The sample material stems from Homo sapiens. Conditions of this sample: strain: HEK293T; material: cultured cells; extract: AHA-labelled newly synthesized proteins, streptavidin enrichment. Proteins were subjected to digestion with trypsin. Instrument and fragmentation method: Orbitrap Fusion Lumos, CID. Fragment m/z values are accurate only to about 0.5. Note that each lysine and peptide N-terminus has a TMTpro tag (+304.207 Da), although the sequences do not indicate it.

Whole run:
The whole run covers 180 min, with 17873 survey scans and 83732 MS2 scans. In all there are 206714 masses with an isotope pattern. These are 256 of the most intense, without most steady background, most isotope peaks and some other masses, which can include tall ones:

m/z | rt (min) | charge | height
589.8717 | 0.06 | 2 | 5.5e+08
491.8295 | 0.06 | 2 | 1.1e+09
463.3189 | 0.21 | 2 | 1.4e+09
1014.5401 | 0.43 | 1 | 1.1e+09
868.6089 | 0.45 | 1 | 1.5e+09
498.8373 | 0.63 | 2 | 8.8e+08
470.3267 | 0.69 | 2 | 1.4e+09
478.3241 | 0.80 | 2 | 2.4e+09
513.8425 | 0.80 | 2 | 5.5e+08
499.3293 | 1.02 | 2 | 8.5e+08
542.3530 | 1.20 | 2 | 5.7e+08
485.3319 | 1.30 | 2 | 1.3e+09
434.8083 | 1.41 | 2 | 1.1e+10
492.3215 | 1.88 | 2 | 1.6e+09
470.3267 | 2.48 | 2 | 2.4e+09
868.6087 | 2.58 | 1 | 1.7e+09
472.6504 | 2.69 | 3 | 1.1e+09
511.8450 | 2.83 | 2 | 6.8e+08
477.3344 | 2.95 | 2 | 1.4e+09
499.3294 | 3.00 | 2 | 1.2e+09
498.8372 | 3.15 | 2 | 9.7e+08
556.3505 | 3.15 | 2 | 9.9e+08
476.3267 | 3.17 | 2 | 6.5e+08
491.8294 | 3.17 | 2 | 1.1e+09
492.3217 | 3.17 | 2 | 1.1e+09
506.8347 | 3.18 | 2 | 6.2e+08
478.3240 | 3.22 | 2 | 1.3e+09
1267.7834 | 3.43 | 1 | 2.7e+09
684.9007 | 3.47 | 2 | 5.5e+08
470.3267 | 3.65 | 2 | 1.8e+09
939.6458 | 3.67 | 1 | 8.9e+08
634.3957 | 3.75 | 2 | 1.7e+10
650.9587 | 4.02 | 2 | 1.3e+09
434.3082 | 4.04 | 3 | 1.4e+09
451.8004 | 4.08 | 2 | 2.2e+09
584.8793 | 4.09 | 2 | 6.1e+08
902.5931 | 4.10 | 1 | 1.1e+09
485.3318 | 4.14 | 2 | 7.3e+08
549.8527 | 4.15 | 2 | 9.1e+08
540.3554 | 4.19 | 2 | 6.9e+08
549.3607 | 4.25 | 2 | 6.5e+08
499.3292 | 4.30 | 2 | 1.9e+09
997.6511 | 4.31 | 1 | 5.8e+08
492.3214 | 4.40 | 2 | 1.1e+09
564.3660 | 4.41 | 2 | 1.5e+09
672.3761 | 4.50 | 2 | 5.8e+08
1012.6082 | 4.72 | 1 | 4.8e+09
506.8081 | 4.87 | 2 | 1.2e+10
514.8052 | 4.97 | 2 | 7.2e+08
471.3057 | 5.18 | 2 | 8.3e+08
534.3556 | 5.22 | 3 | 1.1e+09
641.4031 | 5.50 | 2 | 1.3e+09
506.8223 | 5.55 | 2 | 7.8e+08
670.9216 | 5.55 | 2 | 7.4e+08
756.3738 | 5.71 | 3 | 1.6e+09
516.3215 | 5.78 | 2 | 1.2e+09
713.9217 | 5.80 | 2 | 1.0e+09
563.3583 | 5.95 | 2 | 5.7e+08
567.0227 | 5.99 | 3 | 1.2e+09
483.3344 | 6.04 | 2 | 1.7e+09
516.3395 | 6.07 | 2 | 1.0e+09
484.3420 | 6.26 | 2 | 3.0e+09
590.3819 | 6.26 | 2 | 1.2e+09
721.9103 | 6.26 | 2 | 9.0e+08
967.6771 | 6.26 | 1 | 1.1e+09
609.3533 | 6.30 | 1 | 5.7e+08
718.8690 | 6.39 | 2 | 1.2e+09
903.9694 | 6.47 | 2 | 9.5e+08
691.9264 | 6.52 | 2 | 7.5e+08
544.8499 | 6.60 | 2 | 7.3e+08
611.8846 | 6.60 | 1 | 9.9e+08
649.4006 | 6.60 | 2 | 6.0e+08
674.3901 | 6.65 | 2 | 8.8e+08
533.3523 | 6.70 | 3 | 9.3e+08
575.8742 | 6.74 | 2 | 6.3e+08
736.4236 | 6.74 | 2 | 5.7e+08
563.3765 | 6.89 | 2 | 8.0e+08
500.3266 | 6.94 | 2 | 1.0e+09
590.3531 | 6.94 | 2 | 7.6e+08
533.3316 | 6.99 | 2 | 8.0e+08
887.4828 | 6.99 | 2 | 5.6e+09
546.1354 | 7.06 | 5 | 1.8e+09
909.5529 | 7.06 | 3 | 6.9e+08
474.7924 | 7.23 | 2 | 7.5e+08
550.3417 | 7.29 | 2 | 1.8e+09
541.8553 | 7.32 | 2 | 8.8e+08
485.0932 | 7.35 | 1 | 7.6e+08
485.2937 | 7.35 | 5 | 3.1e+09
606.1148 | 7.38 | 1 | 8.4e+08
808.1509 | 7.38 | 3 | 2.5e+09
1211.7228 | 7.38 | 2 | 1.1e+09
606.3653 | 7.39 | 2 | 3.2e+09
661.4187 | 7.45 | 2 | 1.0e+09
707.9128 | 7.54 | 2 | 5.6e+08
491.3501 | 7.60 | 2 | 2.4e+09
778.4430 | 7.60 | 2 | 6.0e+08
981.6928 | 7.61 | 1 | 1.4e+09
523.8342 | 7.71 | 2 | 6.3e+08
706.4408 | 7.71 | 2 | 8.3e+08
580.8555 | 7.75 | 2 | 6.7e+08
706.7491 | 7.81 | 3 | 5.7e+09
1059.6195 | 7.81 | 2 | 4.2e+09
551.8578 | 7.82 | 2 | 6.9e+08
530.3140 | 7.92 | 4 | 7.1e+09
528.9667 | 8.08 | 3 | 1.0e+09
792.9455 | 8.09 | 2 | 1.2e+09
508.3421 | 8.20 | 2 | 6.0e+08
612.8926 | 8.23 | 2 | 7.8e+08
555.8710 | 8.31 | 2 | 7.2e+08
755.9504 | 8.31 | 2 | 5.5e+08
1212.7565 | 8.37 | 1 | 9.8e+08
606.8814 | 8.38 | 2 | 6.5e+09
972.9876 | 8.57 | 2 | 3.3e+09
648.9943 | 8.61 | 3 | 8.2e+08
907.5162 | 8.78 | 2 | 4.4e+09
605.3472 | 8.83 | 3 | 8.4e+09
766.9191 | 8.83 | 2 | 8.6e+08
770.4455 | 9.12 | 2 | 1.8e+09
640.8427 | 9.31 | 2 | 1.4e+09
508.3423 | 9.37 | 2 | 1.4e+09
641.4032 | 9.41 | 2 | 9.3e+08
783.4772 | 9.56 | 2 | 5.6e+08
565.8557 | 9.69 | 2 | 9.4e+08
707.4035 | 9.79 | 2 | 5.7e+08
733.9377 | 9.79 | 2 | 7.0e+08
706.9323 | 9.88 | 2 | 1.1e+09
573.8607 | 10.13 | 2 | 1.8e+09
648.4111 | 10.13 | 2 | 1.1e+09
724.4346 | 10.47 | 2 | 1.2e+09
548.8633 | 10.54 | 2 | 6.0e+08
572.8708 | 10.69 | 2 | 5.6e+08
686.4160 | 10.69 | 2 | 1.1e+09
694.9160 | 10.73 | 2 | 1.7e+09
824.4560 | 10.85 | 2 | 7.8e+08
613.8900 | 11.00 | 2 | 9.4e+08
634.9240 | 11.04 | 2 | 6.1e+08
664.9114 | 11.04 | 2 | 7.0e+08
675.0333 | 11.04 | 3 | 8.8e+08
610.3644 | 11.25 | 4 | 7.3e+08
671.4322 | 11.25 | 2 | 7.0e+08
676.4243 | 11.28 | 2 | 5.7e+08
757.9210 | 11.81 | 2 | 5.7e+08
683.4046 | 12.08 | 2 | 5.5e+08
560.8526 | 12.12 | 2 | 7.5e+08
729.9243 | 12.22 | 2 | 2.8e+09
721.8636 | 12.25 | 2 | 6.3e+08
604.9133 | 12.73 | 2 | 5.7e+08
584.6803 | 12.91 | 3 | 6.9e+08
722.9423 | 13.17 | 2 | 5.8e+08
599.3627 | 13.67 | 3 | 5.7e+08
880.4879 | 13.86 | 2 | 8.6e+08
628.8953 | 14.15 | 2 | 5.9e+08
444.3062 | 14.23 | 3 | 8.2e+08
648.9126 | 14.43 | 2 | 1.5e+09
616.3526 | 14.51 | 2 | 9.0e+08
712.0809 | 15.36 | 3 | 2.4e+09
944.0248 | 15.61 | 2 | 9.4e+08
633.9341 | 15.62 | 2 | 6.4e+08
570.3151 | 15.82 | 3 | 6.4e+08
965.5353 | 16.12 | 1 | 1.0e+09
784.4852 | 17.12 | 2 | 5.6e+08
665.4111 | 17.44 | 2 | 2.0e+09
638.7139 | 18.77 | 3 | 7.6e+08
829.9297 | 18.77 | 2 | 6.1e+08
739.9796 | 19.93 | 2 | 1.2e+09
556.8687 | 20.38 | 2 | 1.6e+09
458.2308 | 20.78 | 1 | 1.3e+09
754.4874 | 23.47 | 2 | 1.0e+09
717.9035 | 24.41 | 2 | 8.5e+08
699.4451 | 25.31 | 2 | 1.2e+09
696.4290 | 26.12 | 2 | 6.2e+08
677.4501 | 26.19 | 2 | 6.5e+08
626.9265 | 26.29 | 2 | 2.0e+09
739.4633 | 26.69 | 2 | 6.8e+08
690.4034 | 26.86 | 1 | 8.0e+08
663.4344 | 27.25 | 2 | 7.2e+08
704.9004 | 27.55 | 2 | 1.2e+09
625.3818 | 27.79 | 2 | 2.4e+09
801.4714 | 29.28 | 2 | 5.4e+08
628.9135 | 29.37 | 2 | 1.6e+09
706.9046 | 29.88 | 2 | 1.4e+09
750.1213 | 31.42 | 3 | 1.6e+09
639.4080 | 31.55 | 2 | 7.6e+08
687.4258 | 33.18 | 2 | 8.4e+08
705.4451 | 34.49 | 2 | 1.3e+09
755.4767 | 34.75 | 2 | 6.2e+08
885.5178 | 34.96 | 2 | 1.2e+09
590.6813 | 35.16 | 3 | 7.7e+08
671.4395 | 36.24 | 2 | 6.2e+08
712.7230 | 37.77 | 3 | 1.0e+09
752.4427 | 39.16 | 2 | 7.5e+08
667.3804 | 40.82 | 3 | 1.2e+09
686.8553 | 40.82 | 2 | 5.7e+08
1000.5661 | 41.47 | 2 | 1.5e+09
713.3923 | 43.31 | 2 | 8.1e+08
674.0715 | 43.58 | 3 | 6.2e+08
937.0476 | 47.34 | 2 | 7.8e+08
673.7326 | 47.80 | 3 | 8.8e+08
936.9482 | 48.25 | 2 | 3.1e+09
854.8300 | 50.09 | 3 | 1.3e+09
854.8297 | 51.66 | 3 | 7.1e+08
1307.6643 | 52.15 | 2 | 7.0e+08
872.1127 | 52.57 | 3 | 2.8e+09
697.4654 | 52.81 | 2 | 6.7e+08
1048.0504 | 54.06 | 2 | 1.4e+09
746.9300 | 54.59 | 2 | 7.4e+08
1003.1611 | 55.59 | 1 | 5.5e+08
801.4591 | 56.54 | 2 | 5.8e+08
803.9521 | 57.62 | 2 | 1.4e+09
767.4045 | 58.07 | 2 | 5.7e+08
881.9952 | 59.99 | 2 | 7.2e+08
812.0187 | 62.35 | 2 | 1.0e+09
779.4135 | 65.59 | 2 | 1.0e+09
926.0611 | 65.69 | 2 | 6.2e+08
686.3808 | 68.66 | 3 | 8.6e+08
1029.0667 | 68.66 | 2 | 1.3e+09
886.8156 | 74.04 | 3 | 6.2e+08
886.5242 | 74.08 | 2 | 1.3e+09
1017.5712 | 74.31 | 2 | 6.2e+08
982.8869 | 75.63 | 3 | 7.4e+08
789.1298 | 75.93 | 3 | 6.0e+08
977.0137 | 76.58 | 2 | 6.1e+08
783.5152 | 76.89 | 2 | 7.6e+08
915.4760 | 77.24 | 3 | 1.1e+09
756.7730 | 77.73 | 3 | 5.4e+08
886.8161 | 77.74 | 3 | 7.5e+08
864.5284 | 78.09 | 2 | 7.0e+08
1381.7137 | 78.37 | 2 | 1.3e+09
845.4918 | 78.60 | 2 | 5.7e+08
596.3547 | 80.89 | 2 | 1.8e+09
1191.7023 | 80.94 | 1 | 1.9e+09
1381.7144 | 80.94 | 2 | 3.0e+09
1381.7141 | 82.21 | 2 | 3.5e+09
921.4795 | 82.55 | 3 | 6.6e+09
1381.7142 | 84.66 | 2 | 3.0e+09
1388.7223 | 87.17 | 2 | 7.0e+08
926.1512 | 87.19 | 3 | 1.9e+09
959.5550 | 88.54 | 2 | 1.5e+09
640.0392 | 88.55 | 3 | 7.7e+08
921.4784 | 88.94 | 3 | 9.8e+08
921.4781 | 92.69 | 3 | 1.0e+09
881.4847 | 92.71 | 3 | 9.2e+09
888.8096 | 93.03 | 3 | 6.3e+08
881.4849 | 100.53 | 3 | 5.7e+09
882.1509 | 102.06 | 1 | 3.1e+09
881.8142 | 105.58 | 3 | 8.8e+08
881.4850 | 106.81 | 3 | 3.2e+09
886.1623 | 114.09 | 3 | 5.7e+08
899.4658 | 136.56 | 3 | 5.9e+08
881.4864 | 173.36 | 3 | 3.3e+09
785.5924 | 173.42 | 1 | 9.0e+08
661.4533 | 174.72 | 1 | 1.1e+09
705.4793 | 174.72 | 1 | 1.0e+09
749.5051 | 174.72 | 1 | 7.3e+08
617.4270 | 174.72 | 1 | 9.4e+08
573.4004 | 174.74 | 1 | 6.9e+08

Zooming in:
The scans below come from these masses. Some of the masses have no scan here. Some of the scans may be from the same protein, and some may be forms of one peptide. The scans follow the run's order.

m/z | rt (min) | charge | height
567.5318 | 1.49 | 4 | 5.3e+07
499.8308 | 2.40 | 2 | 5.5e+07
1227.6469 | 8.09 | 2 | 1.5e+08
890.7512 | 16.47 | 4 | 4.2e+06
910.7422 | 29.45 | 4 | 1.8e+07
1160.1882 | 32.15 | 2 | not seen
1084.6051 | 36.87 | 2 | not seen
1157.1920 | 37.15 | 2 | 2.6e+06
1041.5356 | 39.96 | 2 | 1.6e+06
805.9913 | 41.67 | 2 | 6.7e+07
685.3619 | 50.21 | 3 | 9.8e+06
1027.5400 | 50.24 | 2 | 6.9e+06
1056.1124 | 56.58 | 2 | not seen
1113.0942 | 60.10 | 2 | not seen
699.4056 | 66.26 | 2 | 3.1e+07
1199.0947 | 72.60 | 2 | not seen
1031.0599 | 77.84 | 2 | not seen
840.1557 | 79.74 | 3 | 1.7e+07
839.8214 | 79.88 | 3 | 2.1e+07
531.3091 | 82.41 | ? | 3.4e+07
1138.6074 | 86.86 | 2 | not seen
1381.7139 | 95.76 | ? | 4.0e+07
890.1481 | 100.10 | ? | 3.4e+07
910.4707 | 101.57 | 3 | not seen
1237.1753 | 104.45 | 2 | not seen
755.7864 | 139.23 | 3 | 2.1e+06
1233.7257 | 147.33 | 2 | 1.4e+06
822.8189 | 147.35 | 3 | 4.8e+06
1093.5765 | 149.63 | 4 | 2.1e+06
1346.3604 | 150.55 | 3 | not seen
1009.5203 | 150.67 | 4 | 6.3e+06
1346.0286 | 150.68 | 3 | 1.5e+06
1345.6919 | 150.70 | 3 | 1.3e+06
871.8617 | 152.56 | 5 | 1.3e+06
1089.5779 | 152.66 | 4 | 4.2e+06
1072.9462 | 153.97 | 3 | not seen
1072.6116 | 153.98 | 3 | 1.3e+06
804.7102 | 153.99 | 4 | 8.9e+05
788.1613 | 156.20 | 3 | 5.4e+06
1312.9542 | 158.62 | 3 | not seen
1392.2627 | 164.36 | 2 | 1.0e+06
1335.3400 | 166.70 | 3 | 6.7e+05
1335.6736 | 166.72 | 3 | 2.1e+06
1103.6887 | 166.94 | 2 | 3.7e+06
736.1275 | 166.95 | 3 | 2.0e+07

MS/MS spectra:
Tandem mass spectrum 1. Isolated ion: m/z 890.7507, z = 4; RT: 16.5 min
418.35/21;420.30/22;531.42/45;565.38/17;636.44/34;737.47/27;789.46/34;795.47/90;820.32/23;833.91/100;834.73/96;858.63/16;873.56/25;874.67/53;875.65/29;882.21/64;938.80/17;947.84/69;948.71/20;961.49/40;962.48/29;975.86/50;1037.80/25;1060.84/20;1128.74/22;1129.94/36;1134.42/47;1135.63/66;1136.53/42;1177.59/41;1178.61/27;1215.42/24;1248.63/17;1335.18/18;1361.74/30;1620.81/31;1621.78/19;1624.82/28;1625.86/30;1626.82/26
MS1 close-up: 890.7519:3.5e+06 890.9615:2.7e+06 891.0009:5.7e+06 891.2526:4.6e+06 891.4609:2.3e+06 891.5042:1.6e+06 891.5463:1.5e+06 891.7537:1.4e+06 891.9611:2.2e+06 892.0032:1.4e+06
Putative peptide: STAQQELDGKPASPTPVIVASHTANK
ID confidence: fairly confident
Ion assignments:
mz,ion
565.38,y2
636.44,y3
737.47,y4
874.67,y5
820.32,y13++
947.84,y16++
795.47,y18+++
1177.59,b8
1060.84,b15++
1215.42,b18++
975.86,b23+++
938.80,y16-H2O++
1361.74,y21-H2O++
833.91,b10++ or y19+++
961.49,y6 or b13++
1335.18,b21-H2O++ or b21-NH3++
875.65,y5 isotope
1178.61,b8 isotope

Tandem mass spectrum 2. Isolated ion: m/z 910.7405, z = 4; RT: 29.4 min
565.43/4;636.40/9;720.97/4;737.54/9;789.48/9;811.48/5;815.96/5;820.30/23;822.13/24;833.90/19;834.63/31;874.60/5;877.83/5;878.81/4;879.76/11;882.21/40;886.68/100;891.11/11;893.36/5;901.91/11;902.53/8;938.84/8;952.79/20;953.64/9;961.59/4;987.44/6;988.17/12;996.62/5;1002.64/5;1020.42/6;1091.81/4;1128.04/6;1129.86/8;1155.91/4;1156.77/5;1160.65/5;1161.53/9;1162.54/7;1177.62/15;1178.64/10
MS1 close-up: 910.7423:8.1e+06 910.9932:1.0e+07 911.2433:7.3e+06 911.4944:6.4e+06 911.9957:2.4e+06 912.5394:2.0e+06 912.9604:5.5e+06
Against scan 1, the neutral mass is about 79.96 Da heavier. Recurring here: that scan's b8, y2, y3, y4 and y5. Shifted by that mass, divided by the ion's charge: scan 1's y16++ to 987.44, y18+++ to 822.13.
Putative peptide: STAQQELDGKPAS(+79.97)PTPVIVASHTANK
ID confidence: leaning
Next best: STAQQELDGKPASPT(+79.97)PVIVASHTANK - doubtful; STAQQELDGKPASPTPVIVAS(+79.97)HTANK - doubtful
The peaks do not settle the modification site.
Ion assignments (top candidate):
mz,ion
565.43,y2
636.40,y3
737.54,y4
874.60,y5
961.59,y6
720.97,y11++
987.44,y16++
822.13,y18+++
1177.62,b8
833.90,b10++
882.21,b11++
1160.65,b8-NH3
952.79,b13-H3PO4++
820.30,y13++ or b5
886.68,precursor-H3PO4++++
1178.64,b8 isotope

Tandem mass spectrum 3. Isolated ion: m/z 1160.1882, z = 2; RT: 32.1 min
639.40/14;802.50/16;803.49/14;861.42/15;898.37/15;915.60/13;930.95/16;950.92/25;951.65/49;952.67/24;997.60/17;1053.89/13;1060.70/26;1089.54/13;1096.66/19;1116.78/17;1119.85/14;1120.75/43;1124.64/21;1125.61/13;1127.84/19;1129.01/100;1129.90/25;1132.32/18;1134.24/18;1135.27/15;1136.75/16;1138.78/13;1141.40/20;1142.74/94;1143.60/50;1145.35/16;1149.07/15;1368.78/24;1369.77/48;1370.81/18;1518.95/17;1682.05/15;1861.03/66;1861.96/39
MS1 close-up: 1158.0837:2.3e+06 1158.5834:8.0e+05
Putative peptide: DVKPENLLYTSK
ID confidence: confident
Ion assignments:
mz,ion
639.40,y3
802.50,y4
915.60,y5
1142.74,y7
1368.78,y9
950.92,y11++
951.65,b3
1124.64,y7-H2O
952.67,b3 isotope
1125.61,y7-H2O isotope
1143.60,y7 isotope

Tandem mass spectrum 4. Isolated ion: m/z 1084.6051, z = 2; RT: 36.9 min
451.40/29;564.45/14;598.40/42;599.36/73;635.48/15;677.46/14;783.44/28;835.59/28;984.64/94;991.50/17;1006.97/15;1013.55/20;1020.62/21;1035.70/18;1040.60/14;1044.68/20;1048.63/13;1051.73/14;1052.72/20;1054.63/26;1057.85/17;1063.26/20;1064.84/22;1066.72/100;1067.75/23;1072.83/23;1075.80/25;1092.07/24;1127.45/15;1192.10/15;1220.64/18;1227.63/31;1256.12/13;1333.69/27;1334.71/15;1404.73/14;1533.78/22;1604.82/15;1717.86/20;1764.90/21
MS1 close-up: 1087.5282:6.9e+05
Putative peptide: VSGEANETQIAEALK
ID confidence: confident
Ion assignments:
mz,ion
451.40,y1
564.45,y2
635.48,y3
835.59,y5
1764.90,y14
677.46,b4
991.50,b7
1220.64,b9
1333.69,b10
1404.73,b11
1533.78,b12
1604.82,b13
1717.86,b14
1075.80,precursor-H2O++
1334.71,b10 isotope

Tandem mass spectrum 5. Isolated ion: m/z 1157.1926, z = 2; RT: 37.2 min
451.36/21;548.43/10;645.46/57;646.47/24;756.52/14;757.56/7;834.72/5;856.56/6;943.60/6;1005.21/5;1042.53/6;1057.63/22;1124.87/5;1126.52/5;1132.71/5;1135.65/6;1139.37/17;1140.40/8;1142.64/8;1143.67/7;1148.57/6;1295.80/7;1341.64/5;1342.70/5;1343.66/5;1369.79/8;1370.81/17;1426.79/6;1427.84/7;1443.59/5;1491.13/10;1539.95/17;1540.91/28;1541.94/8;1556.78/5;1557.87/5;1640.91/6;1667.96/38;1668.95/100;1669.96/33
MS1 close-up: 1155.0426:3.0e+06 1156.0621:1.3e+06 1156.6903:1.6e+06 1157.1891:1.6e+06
Putative peptide: EKFENLGIQPPK with an M+1 precursor
ID confidence: fairly confident
Ion assignments:
mz,ion
451.36,y1
548.43,y2
645.46,y3
943.60,y6
1142.64,b4
1369.79,b6
1426.79,b7
1539.95,b8
1667.96,b9
756.52,y4-NH3
646.47,y3 isotope
757.56,y4-NH3 isotope
1143.67,b4 isotope

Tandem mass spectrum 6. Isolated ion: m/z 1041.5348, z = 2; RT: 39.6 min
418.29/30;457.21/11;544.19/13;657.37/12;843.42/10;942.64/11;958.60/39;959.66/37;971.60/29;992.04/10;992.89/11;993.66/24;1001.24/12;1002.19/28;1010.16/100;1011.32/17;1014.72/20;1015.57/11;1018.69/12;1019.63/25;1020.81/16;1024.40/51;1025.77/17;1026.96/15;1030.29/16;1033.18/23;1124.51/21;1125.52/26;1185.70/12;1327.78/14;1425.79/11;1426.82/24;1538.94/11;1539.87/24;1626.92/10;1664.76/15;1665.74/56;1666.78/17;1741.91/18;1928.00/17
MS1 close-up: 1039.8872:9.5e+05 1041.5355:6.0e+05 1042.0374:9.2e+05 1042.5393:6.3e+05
Putative peptide: LPATAAEPEAAVISN(+0.98)GEH
ID confidence: tentative
Ion assignments:
mz,ion
457.21,y4
544.19,y5
657.37,y6
1124.51,y11
1664.76,y17
418.29,b1
958.60,b7
1425.79,b12
1538.94,b13

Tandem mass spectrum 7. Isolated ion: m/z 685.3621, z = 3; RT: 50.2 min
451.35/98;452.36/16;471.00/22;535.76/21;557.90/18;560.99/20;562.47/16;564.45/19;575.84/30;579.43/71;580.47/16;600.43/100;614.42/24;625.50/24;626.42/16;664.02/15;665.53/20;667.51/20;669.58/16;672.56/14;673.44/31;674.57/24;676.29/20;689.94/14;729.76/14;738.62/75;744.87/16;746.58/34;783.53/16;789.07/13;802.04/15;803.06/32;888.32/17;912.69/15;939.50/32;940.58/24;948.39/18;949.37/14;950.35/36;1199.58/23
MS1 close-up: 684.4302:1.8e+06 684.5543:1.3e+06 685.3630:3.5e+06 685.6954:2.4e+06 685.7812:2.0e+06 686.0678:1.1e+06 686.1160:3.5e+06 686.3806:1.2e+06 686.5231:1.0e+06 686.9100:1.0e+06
Putative peptide: YDNLEMEYLQK
ID confidence: fairly confident
Ion assignments:
mz,ion
451.35,y1
579.43,y2
939.50,b5
535.76,b6++
1199.58,b7
600.43,b7++
738.62,b9++
562.47,y2-NH3
452.36,y1 isotope
580.47,y2 isotope
940.58,b5 isotope

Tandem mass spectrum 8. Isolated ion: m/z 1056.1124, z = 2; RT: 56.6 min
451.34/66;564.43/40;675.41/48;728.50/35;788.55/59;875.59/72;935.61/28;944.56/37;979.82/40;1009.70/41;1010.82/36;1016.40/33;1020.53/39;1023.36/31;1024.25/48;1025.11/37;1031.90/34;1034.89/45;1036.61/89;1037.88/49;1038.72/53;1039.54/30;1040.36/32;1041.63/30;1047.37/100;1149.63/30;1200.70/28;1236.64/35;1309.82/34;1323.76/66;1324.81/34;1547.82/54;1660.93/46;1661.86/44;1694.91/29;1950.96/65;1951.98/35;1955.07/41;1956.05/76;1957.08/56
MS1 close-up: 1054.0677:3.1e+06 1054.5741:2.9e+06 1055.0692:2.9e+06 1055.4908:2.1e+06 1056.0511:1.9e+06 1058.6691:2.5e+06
Putative peptide: IEQISSITNQELK
ID confidence: confident
Ion assignments:
mz,ion
451.34,y1
564.43,y2
935.61,y5
1036.61,y6
1149.63,y7
1236.64,y8
1323.76,y9
675.41,b3
788.55,b4
875.59,b5
1547.82,b11
1660.93,b12
944.56,b6-H2O
1047.37,precursor-H2O++
1324.81,y9 isotope
1661.86,b12 isotope

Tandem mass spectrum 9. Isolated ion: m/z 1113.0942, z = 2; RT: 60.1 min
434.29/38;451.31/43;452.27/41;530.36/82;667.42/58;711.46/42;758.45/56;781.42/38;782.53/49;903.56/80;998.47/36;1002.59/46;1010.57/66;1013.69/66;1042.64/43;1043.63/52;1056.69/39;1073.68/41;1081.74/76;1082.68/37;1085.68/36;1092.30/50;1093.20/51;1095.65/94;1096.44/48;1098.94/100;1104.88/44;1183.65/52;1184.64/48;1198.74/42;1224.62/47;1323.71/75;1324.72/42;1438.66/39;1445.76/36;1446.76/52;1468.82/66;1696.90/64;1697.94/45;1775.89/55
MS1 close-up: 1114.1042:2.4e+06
Putative peptide: YQAIFDNTTSLTDK
ID confidence: fairly confident
Ion assignments:
mz,ion
451.31,y1
1183.65,y8
1445.76,y10
1042.64,b6
667.42,y3 or b3
1184.64,y8 isotope

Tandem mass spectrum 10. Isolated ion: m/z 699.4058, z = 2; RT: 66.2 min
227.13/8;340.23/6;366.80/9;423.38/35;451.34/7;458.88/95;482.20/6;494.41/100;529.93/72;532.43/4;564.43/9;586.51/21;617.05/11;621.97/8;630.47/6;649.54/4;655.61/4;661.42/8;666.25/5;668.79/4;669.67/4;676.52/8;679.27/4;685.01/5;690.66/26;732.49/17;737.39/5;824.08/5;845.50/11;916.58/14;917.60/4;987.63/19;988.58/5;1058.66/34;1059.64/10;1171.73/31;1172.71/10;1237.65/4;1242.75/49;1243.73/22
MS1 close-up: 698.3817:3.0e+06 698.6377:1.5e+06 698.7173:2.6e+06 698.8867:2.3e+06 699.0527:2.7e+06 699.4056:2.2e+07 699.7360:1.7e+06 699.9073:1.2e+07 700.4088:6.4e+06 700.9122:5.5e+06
Putative peptide: ARALEAAALAH
ID confidence: leaning
Next best: ARAELAAALAH - doubtful
The order of two neighbouring residues is in doubt.
Ion assignments (top candidate):
mz,ion
227.13,y2
340.23,y3
482.20,y5
532.43,b2
845.50,b5
423.38,b5++
916.58,b6
458.88,b6++
987.63,b7
494.41,b7++
1058.66,b8
529.93,b8++
1171.73,b9
1242.75,b10
621.97,b10++
586.51,b9++ or b3-NH3
690.66,precursor-H2O++
917.60,b6 isotope
988.58,b7 isotope
1059.64,b8 isotope
1172.71,b9 isotope
1243.73,b10 isotope

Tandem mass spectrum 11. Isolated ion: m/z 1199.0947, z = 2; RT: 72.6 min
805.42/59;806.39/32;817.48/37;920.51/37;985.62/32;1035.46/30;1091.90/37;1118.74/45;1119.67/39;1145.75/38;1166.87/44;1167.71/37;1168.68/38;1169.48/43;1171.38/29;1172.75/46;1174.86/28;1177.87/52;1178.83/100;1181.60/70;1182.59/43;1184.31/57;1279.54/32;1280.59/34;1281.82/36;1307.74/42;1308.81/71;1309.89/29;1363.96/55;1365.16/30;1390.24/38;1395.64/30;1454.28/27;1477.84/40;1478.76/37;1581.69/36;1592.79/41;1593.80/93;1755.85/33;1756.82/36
Putative peptide: AVTQISVDLMDDYPASDPR
ID confidence: fairly confident
Ion assignments:
mz,ion
805.42,y7
920.51,y8
1035.46,y9
1279.54,y11
817.48,b5
1118.74,b8
1477.84,b11
1592.79,b12
1755.85,b13
985.62,b7-H2O
806.39,y7 isotope
1119.67,b8 isotope
1478.76,b11 isotope
1756.82,b13 isotope

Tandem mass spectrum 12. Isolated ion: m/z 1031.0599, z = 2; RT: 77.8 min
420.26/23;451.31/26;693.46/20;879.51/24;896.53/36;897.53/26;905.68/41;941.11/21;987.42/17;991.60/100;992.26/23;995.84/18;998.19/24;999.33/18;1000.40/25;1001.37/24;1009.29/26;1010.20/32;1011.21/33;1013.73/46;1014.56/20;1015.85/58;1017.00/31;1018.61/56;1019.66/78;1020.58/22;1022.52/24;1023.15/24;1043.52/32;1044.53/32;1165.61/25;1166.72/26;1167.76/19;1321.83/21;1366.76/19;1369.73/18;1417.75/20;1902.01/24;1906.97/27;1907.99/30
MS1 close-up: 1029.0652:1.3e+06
Putative peptide: DFESLFPEVANGK
ID confidence: fairly confident
Ion assignments:
mz,ion
451.31,y1
693.46,y4
1018.61,y7
1165.61,y8
420.26,b1
896.53,b5
1043.52,b6
897.53,b5 isotope

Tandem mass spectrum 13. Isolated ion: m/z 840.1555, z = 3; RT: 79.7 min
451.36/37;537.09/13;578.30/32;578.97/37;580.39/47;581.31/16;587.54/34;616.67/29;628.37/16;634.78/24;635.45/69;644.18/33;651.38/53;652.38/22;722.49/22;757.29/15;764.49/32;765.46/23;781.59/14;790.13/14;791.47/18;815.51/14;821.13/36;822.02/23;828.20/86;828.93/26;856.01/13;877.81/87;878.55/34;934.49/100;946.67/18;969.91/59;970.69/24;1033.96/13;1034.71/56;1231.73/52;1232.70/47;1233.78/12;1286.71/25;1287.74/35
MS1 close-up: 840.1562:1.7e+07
Putative peptide: FLLHQ(+0.98)ETLPEQLLAEK
ID confidence: tentative
Next best: FLLHQETLPEQ(+0.98)LLAEK - doubtful
The peaks do not settle the modification site.
Ion assignments (top candidate):
mz,ion
451.36,y1
580.39,y2
651.38,y3
764.49,y4
1231.73,y8
616.67,y8++
1033.96,y15++
815.51,b4
1287.74,b8
644.18,b8++
757.29,b10++
934.49,b13++
969.91,b14++
1034.71,b15++
635.45,b8-H2O++
877.81,b12++ or y5
581.31,y2 isotope
652.38,y3 isotope
1232.70,y8 isotope

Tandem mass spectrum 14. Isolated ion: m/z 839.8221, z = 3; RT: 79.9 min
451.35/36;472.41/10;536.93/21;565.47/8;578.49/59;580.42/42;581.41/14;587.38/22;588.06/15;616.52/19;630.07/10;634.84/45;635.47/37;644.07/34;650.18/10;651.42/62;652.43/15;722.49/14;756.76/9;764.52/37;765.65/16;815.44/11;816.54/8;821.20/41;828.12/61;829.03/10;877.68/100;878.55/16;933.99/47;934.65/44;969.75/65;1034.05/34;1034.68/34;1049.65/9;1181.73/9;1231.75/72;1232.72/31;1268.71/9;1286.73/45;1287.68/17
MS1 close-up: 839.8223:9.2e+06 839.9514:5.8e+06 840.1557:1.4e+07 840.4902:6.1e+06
Putative peptide: FLLHQETLPEQLLAEK
ID confidence: confident
Ion assignments:
mz,ion
451.35,y1
580.42,y2
651.42,y3
764.52,y4
1231.75,y8
616.52,y8++
565.47,b2
815.44,b4
472.41,b5++
536.93,b6++
587.38,b7++
1286.73,b8
644.07,b8++
756.76,b10++
821.20,b11++
933.99,b13++
969.75,b14++
1268.71,b8-H2O
877.68,y5 or b12++
1034.05,b15++ or y15++
581.41,y2 isotope
652.43,y3 isotope
765.65,y4 isotope
1232.72,y8 isotope
1287.68,b8 isotope

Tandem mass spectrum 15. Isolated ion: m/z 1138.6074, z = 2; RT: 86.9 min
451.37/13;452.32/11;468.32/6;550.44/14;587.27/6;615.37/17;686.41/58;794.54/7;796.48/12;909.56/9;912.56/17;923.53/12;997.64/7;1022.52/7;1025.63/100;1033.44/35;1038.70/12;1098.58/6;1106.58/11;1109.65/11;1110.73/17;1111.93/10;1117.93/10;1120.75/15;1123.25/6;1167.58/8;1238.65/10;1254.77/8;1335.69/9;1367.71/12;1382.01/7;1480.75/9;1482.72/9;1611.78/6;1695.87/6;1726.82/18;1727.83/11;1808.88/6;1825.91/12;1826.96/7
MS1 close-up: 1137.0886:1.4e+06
Putative peptide: YLSQLEESVEEDVK
ID confidence: confident
Ion assignments:
mz,ion
451.37,y1
550.44,y2
794.54,y4
923.53,y5
1022.52,y6
1109.65,y7
1238.65,y8
1367.71,y9
1480.75,y10
1695.87,y12
468.32,b1
796.48,b4
909.56,b5
1038.70,b6
1167.58,b7
1254.77,b8
1482.72,b10
1611.78,b11
1726.82,b12
1825.91,b13
1335.69,b9-H2O
1727.83,b12 isotope
1826.96,b13 isotope

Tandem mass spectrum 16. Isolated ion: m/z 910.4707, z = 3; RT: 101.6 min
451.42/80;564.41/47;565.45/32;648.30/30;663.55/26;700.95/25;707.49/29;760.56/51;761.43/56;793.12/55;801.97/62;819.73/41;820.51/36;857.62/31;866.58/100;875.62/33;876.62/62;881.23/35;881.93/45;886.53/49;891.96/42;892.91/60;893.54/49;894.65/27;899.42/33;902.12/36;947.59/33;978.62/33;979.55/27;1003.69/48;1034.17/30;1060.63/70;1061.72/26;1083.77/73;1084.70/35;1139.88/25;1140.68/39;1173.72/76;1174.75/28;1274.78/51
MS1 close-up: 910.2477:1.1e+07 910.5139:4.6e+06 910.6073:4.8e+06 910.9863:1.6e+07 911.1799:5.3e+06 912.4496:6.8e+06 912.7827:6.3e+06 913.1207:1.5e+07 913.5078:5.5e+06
Putative peptide: MATVWDEAEQ(+0.98)DGIGEEVLK
ID confidence: leaning
Next best: MATVWDEAEQDGIGEEVLK with an M+1 precursor - doubtful
Deamidation and a 13C precursor both add about 1 Da.
Ion assignments (top candidate):
mz,ion
451.42,y1
564.41,y2
663.55,y3
978.62,y6
761.43,y11++
707.49,b4
893.54,b5
819.73,b12++
876.62,b13++
1034.17,b16++
1083.77,b17++
1139.88,b18++
894.65,b5 isotope

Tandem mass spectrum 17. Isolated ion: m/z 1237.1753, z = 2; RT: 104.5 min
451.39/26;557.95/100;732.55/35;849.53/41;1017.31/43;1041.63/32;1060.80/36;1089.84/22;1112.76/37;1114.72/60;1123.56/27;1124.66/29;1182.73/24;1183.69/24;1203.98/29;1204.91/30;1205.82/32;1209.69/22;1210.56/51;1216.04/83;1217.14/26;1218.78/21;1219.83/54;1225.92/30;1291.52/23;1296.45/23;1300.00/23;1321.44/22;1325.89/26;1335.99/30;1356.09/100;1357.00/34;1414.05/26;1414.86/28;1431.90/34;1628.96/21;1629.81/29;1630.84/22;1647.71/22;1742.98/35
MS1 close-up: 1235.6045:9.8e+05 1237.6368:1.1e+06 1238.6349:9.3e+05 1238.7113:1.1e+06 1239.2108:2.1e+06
Putative peptide: QMTTDLEIYNDLPALK
ID confidence: fairly confident
Ion assignments:
mz,ion
451.39,y1
732.55,y4
1123.56,b7
1628.96,b11
1218.78,b8-H2O

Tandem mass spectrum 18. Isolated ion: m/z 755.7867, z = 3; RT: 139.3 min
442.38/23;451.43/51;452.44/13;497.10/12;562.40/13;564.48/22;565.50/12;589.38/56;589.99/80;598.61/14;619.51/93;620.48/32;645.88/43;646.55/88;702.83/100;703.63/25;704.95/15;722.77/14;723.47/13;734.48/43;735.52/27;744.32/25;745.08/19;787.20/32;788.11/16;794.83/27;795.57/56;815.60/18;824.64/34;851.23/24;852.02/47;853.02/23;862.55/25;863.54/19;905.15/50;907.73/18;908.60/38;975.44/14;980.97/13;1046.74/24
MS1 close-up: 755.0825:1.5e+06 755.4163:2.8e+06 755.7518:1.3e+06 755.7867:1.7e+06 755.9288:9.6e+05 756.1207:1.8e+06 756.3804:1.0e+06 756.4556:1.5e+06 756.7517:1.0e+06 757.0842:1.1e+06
Putative peptide: YAVQLINALIQDPAK
ID confidence: fairly confident
Ion assignments:
mz,ion
451.43,y1
619.51,y3
734.48,y4
862.55,y5
589.38,b8++
645.88,b9++
702.83,b10++
452.44,y1 isotope
620.48,y3 isotope
735.52,y4 isotope

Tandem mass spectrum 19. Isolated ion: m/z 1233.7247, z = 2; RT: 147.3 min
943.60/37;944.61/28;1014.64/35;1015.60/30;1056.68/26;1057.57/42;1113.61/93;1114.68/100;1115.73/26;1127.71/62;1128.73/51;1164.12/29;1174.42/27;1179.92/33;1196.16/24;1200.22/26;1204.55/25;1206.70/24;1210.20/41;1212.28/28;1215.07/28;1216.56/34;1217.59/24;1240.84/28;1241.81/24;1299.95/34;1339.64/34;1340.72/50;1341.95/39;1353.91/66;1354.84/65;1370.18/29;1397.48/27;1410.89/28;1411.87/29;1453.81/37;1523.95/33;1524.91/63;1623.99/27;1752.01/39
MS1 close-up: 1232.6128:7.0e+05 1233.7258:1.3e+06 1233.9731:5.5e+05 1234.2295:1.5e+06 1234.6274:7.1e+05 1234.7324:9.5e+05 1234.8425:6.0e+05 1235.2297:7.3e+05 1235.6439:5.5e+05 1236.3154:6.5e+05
Putative peptide: PTGGVGAVALLIGPNAPLIFER
ID confidence: fairly confident
Ion assignments:
mz,ion
1056.68,y9
1113.61,y10
1339.64,y12
1523.95,y14
943.60,b8
1014.64,b9
1127.71,b10
1240.84,b11
1353.91,b12
1410.89,b13
944.61,b8 isotope
1128.73,b10 isotope
1241.81,b11 isotope
1354.84,b12 isotope
1411.87,b13 isotope

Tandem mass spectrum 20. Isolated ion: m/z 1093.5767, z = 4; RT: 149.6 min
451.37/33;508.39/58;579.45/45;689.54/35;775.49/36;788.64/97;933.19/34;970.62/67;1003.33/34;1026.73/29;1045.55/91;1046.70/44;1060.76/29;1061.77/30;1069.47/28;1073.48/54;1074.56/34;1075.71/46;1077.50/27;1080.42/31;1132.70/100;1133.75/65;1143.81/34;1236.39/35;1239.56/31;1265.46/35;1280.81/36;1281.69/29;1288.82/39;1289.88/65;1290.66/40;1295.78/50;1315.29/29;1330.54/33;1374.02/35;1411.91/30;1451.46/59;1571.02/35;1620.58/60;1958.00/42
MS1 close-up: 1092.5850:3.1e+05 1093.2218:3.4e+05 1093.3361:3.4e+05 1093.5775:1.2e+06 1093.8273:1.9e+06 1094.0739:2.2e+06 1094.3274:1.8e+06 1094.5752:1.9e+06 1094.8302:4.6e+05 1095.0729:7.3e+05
Putative peptide: ASLLVSNQNGNM(+15.99)YTSSVYGSLASVLAQYSPQQLAGK
ID confidence: fairly confident
Ion assignments:
mz,ion
451.37,y1
508.39,y2
579.45,y3
1045.55,y7
1132.70,y8
1295.78,y9
933.19,y15++
1061.77,y18++
1236.39,y21++
1330.54,y23++
1411.91,y24++
1571.02,y27++
689.54,b4
788.64,b5
1288.82,b10
1289.88,b22++
1620.58,b28++
1280.81,b22-H2O++
1374.02,b24-H2O++
1046.70,y7 isotope
1133.75,y8 isotope

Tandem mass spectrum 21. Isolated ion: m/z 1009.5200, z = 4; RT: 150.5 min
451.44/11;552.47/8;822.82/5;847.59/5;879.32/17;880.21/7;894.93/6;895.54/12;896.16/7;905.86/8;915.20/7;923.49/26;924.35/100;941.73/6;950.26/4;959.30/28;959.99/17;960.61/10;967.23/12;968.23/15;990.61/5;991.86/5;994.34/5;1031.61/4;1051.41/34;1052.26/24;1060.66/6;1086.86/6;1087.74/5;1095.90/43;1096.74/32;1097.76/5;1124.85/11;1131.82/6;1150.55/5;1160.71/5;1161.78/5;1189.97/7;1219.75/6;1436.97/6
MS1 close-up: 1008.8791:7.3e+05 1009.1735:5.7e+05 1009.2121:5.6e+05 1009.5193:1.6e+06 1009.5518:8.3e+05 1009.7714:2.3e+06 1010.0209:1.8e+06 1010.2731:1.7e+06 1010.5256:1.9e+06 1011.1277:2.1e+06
Putative peptide: ENVSILAEDLEGSLASSVAGPNSESMIFETTTK
ID confidence: fairly confident
Ion assignments:
mz,ion
451.44,y1
552.47,y2
894.93,y13++
959.30,y15++
847.59,b5
960.61,b6
1031.61,b7
1160.71,b8
967.23,b16++
1051.41,b18-H2O++
923.49,y14++ or b15++
1095.90,b19++ or y18++

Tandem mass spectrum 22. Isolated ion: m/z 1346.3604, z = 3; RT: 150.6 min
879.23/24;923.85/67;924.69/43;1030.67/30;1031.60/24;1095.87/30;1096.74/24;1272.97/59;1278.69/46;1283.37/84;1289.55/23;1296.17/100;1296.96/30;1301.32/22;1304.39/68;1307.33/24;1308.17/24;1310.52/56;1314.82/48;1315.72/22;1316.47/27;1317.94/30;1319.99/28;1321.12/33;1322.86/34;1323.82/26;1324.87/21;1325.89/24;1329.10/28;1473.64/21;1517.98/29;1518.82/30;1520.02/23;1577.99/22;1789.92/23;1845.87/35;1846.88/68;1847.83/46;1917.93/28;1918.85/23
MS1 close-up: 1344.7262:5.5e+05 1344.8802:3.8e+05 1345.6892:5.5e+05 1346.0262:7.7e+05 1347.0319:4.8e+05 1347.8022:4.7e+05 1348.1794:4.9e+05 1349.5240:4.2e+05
Putative peptide: ENVSILAEDLEGSLASSVAGPNSESMIFETTTK with an M+2 precursor
ID confidence: doubtful
Next best: ENVSILAEDLEGSLASSVAGPN(+0.98)SESMIFETTTK with an M+1 precursor - doubtful
Deamidation and a 13C precursor both add about 1 Da.
Ion assignments (top candidate):
mz,ion
1030.67,y6
1577.99,y11
1845.87,y14
1517.98,b11
1272.97,b23++
1473.64,y10-NH3
923.85,y14++ or b15++
1095.87,b19++ or y18++
1518.82,b11 isotope

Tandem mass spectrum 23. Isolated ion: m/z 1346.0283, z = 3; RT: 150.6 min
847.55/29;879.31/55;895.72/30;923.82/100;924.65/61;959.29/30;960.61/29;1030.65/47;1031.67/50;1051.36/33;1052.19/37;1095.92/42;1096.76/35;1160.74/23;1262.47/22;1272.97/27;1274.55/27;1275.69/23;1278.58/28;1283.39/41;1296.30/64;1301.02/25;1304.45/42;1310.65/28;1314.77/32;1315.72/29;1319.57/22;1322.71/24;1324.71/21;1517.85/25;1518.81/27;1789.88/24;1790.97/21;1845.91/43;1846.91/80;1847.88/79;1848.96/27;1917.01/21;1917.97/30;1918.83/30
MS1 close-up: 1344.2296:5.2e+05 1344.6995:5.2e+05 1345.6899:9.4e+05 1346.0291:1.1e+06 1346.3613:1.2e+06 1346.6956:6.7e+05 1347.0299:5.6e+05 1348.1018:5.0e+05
Compared with scan 21, the neutral mass is about 1.01 Da heavier. Recurring here: that scan's b5, b6, b7 and b8.
Putative peptide: ENVSILAEDLEGSLASSVAGPN(+0.98)SESMIFETTTK
ID confidence: tentative
Next best: ENVSILAEDLEGSLASSVAGPNSESMIFETTTK with an M+1 precursor - doubtful
Deamidation and a 13C precursor both add about 1 Da.
Ion assignments (top candidate):
mz,ion
1030.65,y6
1789.88,y13
895.72,y13++
1846.91,y14
1917.97,y15
1324.71,y23++
847.55,b5
960.61,b6
1031.67,b7
1160.74,b8
1517.85,b11
1845.91,b15
1051.36,b18-H2O++
1095.92,b19++ or y18++
1518.81,b11 isotope
1790.97,y13 isotope
1847.88,y14 isotope
1918.83,y15 isotope

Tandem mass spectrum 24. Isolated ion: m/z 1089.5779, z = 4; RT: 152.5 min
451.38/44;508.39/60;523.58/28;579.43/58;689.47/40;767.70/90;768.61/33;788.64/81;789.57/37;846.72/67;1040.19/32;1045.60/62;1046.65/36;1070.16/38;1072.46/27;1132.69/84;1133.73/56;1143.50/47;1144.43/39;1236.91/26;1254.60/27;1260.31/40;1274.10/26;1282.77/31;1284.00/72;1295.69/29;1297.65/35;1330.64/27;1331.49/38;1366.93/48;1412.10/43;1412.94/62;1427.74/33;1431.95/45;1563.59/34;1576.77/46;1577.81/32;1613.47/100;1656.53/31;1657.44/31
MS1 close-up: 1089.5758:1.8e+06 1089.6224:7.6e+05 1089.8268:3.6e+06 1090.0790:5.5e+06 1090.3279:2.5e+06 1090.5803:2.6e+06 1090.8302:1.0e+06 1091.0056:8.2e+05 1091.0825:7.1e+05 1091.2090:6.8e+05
Compared with scan 20, this peptide measures about 16.00 Da lighter. The peaks in common include that scan's y1, y2, y3, y7, y8, y9, y23++ and y24++.
Putative peptide: ASLLVSNQNGNMYTSSVYGSLASVLAQYSPQQLAGK
ID confidence: fairly confident
Ion assignments:
mz,ion
451.38,y1
508.39,y2
579.43,y3
1045.60,y7
523.58,y7++
1132.69,y8
1295.69,y9
1143.50,y19++
1330.64,y23++
1412.10,y24++
689.47,b4
788.64,b5
789.57,b5 isotope
1046.65,y7 isotope
1133.73,y8 isotope

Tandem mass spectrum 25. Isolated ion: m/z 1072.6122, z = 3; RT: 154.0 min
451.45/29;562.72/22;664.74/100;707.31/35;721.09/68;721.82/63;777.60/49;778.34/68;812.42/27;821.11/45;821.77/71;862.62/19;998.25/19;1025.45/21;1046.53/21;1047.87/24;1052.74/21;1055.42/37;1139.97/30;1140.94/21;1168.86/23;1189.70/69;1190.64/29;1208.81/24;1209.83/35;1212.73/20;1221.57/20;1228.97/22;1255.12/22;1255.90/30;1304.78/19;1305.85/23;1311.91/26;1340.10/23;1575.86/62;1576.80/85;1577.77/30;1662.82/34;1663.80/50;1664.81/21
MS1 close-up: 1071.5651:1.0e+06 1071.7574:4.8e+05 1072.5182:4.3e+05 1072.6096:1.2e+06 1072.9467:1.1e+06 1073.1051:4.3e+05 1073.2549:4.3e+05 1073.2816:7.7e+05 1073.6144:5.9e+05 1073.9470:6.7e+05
Putative peptide: KVSSLFGILSPSSDLTLSSVLWDR
ID confidence: fairly confident
Ion assignments:
mz,ion
862.62,y7
1189.70,y10
1304.78,y11
1575.86,y14
1662.82,y15
562.72,b5++
664.74,b7++
721.09,b8++
777.60,b9++
821.11,b10++
1221.57,b18++
1168.86,b17-H2O++
1255.90,b19-H2O++

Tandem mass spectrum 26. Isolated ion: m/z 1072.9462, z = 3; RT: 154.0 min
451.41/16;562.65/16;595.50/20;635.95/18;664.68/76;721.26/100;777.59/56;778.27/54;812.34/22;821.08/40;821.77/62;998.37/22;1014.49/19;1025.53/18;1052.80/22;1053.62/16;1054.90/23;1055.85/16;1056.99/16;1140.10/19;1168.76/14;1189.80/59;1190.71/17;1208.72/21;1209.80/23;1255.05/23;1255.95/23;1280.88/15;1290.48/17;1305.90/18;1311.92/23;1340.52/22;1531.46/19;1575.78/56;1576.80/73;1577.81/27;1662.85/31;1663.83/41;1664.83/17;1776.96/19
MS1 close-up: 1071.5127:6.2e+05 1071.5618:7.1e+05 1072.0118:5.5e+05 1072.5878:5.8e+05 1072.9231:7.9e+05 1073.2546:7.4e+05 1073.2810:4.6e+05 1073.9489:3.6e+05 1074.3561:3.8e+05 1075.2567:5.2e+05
Putative peptide: KVSSLFGILSPSSDLTLSSVLWDR with an M+1 precursor
ID confidence: fairly confident
Ion assignments:
mz,ion
1189.80,y10
595.50,y10++
1575.78,y14
1662.85,y15
562.65,b5++
635.95,b6++
664.68,b7++
721.26,b8++
777.59,b9++
821.08,b10++
1014.49,b14++
1168.76,b17-H2O++
1255.95,b19-H2O++

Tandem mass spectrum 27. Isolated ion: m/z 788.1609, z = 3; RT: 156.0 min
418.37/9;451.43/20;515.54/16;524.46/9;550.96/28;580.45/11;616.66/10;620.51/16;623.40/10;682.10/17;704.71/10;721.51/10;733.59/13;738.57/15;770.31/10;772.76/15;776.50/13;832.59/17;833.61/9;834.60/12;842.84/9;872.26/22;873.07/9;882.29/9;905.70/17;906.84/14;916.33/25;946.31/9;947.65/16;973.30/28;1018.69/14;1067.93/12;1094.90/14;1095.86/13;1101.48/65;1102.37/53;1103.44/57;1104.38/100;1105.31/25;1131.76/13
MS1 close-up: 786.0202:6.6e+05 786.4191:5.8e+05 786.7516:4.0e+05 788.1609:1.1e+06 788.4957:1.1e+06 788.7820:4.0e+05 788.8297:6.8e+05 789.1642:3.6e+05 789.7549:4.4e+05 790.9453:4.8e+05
Putative peptide: LSDLVNTAILIALNKR
ID confidence: confident
Ion assignments:
mz,ion
721.51,y3
834.60,y4
905.70,y5
1018.69,y6
1131.76,y7
623.40,y8++
872.26,y13++
973.30,y15++
418.37,b1
620.51,b3
733.59,b4
832.59,b5
616.66,b9++
1094.90,b15++
550.96,b8-H2O++
833.61,b5 isotope

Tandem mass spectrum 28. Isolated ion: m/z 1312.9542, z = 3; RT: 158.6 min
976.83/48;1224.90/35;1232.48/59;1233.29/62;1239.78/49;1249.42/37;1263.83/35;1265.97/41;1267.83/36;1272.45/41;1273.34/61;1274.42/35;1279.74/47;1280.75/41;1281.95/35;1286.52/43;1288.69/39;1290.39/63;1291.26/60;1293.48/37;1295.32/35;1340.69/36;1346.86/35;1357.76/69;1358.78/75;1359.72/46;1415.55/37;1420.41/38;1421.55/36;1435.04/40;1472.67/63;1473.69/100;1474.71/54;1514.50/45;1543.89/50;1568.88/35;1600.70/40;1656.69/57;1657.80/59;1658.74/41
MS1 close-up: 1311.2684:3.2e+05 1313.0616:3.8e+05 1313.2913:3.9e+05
Putative peptide: AEGYWADFIDPSSGLAFFGPYTNN(+0.98)TLFETDER with an M+1 precursor
ID confidence: doubtful
Next best: AEGYWADFIDPSSGLAFFGPYTN(+0.98)NTLFETDER with an M+1 precursor - doubtful; PVSAPGDDTESLHSQGEEEFDMPQPPHGHVLHR - doubtful; AEGYWADFIDPSSGLAFFGPYTNNTLFETDER with an M+2 precursor - doubtful
Ion assignments (top candidate):
mz,ion
1239.78,y10
1340.69,y11
1600.70,y13
976.83,y16++
1232.48,y22++
1290.39,y23++
1346.86,y24++
1420.41,y25++
1357.76,b9
1472.67,b10
1656.69,b12
1514.50,b25++

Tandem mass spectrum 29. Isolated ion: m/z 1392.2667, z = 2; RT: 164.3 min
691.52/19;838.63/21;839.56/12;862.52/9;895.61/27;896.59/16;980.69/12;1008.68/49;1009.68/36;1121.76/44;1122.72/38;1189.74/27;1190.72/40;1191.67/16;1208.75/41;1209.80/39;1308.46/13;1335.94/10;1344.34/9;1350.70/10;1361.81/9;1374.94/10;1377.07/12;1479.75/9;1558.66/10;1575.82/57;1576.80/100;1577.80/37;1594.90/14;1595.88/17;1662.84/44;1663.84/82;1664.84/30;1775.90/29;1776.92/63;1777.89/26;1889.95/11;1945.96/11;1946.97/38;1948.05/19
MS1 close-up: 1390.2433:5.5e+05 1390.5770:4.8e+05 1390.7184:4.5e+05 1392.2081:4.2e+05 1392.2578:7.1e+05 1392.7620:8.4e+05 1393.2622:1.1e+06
Compared with scan 25, the neutral mass is about 432.30 Da lighter. Recurring here: scan 25's y7, y10, y14 and y15.
Putative peptide: VSSLFGILSPSSDLTLSSVLWDR
ID confidence: fairly confident
Ion assignments:
mz,ion
862.52,y7
1189.74,y10
1575.82,y14
1662.84,y15
1775.90,y16
1945.96,y18
691.52,b4
838.63,b5
895.61,b6
1008.68,b7
1121.76,b8
1208.75,b9
1594.90,b13
1374.94,b11-H2O
980.69,a7
1190.72,y22++ or b9-H2O
839.56,b5 isotope
896.59,b6 isotope
1009.68,b7 isotope
1122.72,b8 isotope
1209.80,b9 isotope

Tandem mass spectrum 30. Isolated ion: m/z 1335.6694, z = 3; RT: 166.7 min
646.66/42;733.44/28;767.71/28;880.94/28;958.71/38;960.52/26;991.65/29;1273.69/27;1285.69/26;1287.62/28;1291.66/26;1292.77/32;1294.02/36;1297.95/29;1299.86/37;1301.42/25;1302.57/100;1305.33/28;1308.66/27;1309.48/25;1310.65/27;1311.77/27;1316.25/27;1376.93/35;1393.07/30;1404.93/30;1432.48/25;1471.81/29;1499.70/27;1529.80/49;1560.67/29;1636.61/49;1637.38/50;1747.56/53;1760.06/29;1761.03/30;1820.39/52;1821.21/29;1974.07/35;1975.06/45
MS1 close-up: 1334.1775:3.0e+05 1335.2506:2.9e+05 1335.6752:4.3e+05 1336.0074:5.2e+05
Putative peptide: TLPYLVSNVIELLDVDPNDQEEDGANIDLDSQR with an M+1 precursor
ID confidence: leaning
Ion assignments:
mz,ion
733.44,y6
960.52,y8
958.71,y17++
991.65,b6
646.66,b9++
1404.93,b10
767.71,b11++
1760.06,b13
1974.07,b15
1636.61,b27++
1273.69,b9-H2O
1291.66,b9 or y23-H2O++
1761.03,b13 isotope
1975.06,b15 isotope

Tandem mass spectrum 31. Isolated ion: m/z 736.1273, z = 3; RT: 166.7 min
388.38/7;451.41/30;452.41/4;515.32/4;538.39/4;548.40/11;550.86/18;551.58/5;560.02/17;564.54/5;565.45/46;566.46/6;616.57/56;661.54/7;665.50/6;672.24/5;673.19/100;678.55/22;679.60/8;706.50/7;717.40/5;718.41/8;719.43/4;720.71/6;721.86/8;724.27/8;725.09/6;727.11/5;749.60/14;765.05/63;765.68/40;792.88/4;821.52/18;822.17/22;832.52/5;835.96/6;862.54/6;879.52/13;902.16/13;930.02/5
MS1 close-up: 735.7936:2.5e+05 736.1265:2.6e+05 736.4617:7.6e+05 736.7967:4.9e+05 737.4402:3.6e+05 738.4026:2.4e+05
Against scan 27, the neutral mass is about 156.10 Da lighter. The peaks in common include scan 27's b5 and b9++. Moved by the same mass: scan 27's y3 to 565.45 (y2 here), y4 to 678.55 (y3 here), y5 to 749.60 (y4 here).
Putative peptide: LSDLVNTAILIALNK
ID confidence: fairly confident
Ion assignments:
mz,ion
451.41,y1
565.45,y2
678.55,y3
749.60,y4
832.52,b5
560.02,b8++
616.57,b9++
673.19,b10++
765.05,b12++
821.52,b13++
548.40,y2-NH3
661.54,y3-NH3
550.86,b8-H2O++
452.41,y1 isotope
566.46,y2 isotope
679.60,y3 isotope

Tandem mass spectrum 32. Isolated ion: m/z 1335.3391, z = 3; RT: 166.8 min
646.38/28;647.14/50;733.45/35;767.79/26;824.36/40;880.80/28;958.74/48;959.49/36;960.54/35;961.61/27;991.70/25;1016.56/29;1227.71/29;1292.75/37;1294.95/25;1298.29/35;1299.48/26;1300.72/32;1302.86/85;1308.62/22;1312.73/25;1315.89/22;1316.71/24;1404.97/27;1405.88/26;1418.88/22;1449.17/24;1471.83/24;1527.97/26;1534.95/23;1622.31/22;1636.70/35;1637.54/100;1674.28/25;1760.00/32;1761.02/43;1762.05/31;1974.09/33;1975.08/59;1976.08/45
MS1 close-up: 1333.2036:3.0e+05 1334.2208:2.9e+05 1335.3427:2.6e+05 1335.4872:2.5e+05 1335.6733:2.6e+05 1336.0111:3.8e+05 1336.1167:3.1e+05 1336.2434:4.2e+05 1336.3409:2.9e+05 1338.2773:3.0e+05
Putative peptide: TLPYLVSNVIELLDVDPNDQEEDGANIDLDSQR
ID confidence: tentative
Ion assignments:
mz,ion
733.45,y6
958.74,y17++
1300.72,y23++
991.70,b6
646.38,b9++
1404.97,b10
767.79,b11++
1760.00,b13
880.80,b13++
1974.09,b15
1636.70,b27++
1405.88,b10 isotope
1761.02,b13 isotope

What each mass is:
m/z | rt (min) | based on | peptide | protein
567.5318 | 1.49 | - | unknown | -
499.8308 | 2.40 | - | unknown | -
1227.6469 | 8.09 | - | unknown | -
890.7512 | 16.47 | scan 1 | STAQQELDGKPASPTPVIVASHTANK | COPB2
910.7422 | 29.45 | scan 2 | STAQQELDGKPAS(+79.97)PTPVIVASHTANK (site uncertain) | COPB2
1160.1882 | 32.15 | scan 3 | DVKPENLLYTSK | MAPKAPK2 (or a close relative)
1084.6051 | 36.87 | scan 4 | VSGEANETQIAEALK | ZYG11B
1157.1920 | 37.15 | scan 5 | EKFENLGIQPPK with an M+1 precursor | PSMC3
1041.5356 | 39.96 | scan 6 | LPATAAEPEAAVISN(+0.98)GEH (only a guess) | HMGCS1, if the peptide is right
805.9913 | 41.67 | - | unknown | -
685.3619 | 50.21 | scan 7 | YDNLEMEYLQK | NUP133
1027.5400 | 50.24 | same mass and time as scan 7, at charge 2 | YDNLEMEYLQK | NUP133
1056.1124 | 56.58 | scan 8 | IEQISSITNQELK | IFT74
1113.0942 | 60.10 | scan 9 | YQAIFDNTTSLTDK | RIPK1
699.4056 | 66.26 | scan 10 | ARALEAAALAH (uncertain) | MAPKAPK2, if the peptide is right
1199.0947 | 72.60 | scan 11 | AVTQISVDLMDDYPASDPR | NUP133
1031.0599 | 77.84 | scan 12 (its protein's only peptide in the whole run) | DFESLFPEVANGK | MMADHC (rests on one peptide)
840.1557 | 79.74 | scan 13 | FLLHQ(+0.98)ETLPEQLLAEK (only a guess) | NUP133, if the peptide is right
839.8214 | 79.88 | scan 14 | FLLHQETLPEQLLAEK | NUP133
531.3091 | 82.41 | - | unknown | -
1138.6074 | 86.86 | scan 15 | YLSQLEESVEEDVK | RIPK1
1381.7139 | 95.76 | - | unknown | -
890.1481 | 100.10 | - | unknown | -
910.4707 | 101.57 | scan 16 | MATVWDEAEQ(+0.98)DGIGEEVLK (uncertain) | PSMC3, if the peptide is right
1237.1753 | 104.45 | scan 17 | QMTTDLEIYNDLPALK | IFT74
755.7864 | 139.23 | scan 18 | YAVQLINALIQDPAK | ANKHD1
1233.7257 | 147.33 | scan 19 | PTGGVGAVALLIGPNAPLIFER | HMGCS1
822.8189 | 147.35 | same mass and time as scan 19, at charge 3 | PTGGVGAVALLIGPNAPLIFER | HMGCS1
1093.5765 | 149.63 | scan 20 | ASLLVSNQNGNM(+15.99)YTSSVYGSLASVLAQYSPQQLAGK | HMGCS1
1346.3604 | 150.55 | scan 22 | ENVSILAEDLEGSLASSVAGPNSESMIFETTTK with an M+2 precursor (only a guess) | NUP133, if the peptide is right
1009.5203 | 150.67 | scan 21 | ENVSILAEDLEGSLASSVAGPNSESMIFETTTK | NUP133
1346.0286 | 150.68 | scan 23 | ENVSILAEDLEGSLASSVAGPN(+0.98)SESMIFETTTK (uncertain) | NUP133, if the peptide is right
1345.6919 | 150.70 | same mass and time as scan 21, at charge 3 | ENVSILAEDLEGSLASSVAGPNSESMIFETTTK | NUP133
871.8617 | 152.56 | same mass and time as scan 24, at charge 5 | ASLLVSNQNGNMYTSSVYGSLASVLAQYSPQQLAGK | HMGCS1
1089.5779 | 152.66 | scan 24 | ASLLVSNQNGNMYTSSVYGSLASVLAQYSPQQLAGK | HMGCS1
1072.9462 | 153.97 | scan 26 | KVSSLFGILSPSSDLTLSSVLWDR with an M+1 precursor | NUP133
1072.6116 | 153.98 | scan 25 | KVSSLFGILSPSSDLTLSSVLWDR | NUP133
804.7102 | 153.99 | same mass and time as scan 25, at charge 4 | KVSSLFGILSPSSDLTLSSVLWDR | NUP133
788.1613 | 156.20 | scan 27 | LSDLVNTAILIALNKR | NUP133
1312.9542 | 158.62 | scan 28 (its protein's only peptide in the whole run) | AEGYWADFIDPSSGLAFFGPYTNN(+0.98)TLFETDER with an M+1 precursor (only a guess) | MMADHC, if the peptide is right (rests on one peptide)
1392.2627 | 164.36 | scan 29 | VSSLFGILSPSSDLTLSSVLWDR | NUP133
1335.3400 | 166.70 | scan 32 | TLPYLVSNVIELLDVDPNDQEEDGANIDLDSQR (uncertain) | PSMC3, if the peptide is right
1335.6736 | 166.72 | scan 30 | TLPYLVSNVIELLDVDPNDQEEDGANIDLDSQR with an M+1 precursor (uncertain) | PSMC3, if the peptide is right
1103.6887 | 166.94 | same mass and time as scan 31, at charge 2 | LSDLVNTAILIALNK | NUP133
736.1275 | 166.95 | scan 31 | LSDLVNTAILIALNK | NUP133

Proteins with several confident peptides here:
- Scans 7, 11, 14, 21, 25, 26, 27, 29 and 31: 8 peptides of Nuclear pore complex protein Nup133 (NUP133, Q8WUM0). These scans cover residues 258-281, 477-509, 560-578, 660-675, 832-842 and 1001-1016 of its 1156 residues. Scans 13, 22 and 23 may belong here too.
- Scans 8 and 17: 2 peptides of Intraflagellar transport protein 74 homolog (IFT74, Q96LB3). These scans cover residues 407-419 and 476-491 of its 600 residues.
- Scans 9 and 15: 2 peptides of Receptor-interacting serine/threonine-protein kinase 1 (RIPK1, Q13546). These scans cover residues 289-302 and 572-585 of its 671 residues.
- Scans 19, 20 and 24: 2 peptides of Hydroxymethylglutaryl-CoA synthase, cytoplasmic (HMGCS1, Q01581). These scans cover residues 170-191 and 333-368 of its 520 residues. Scan 6 may belong here too.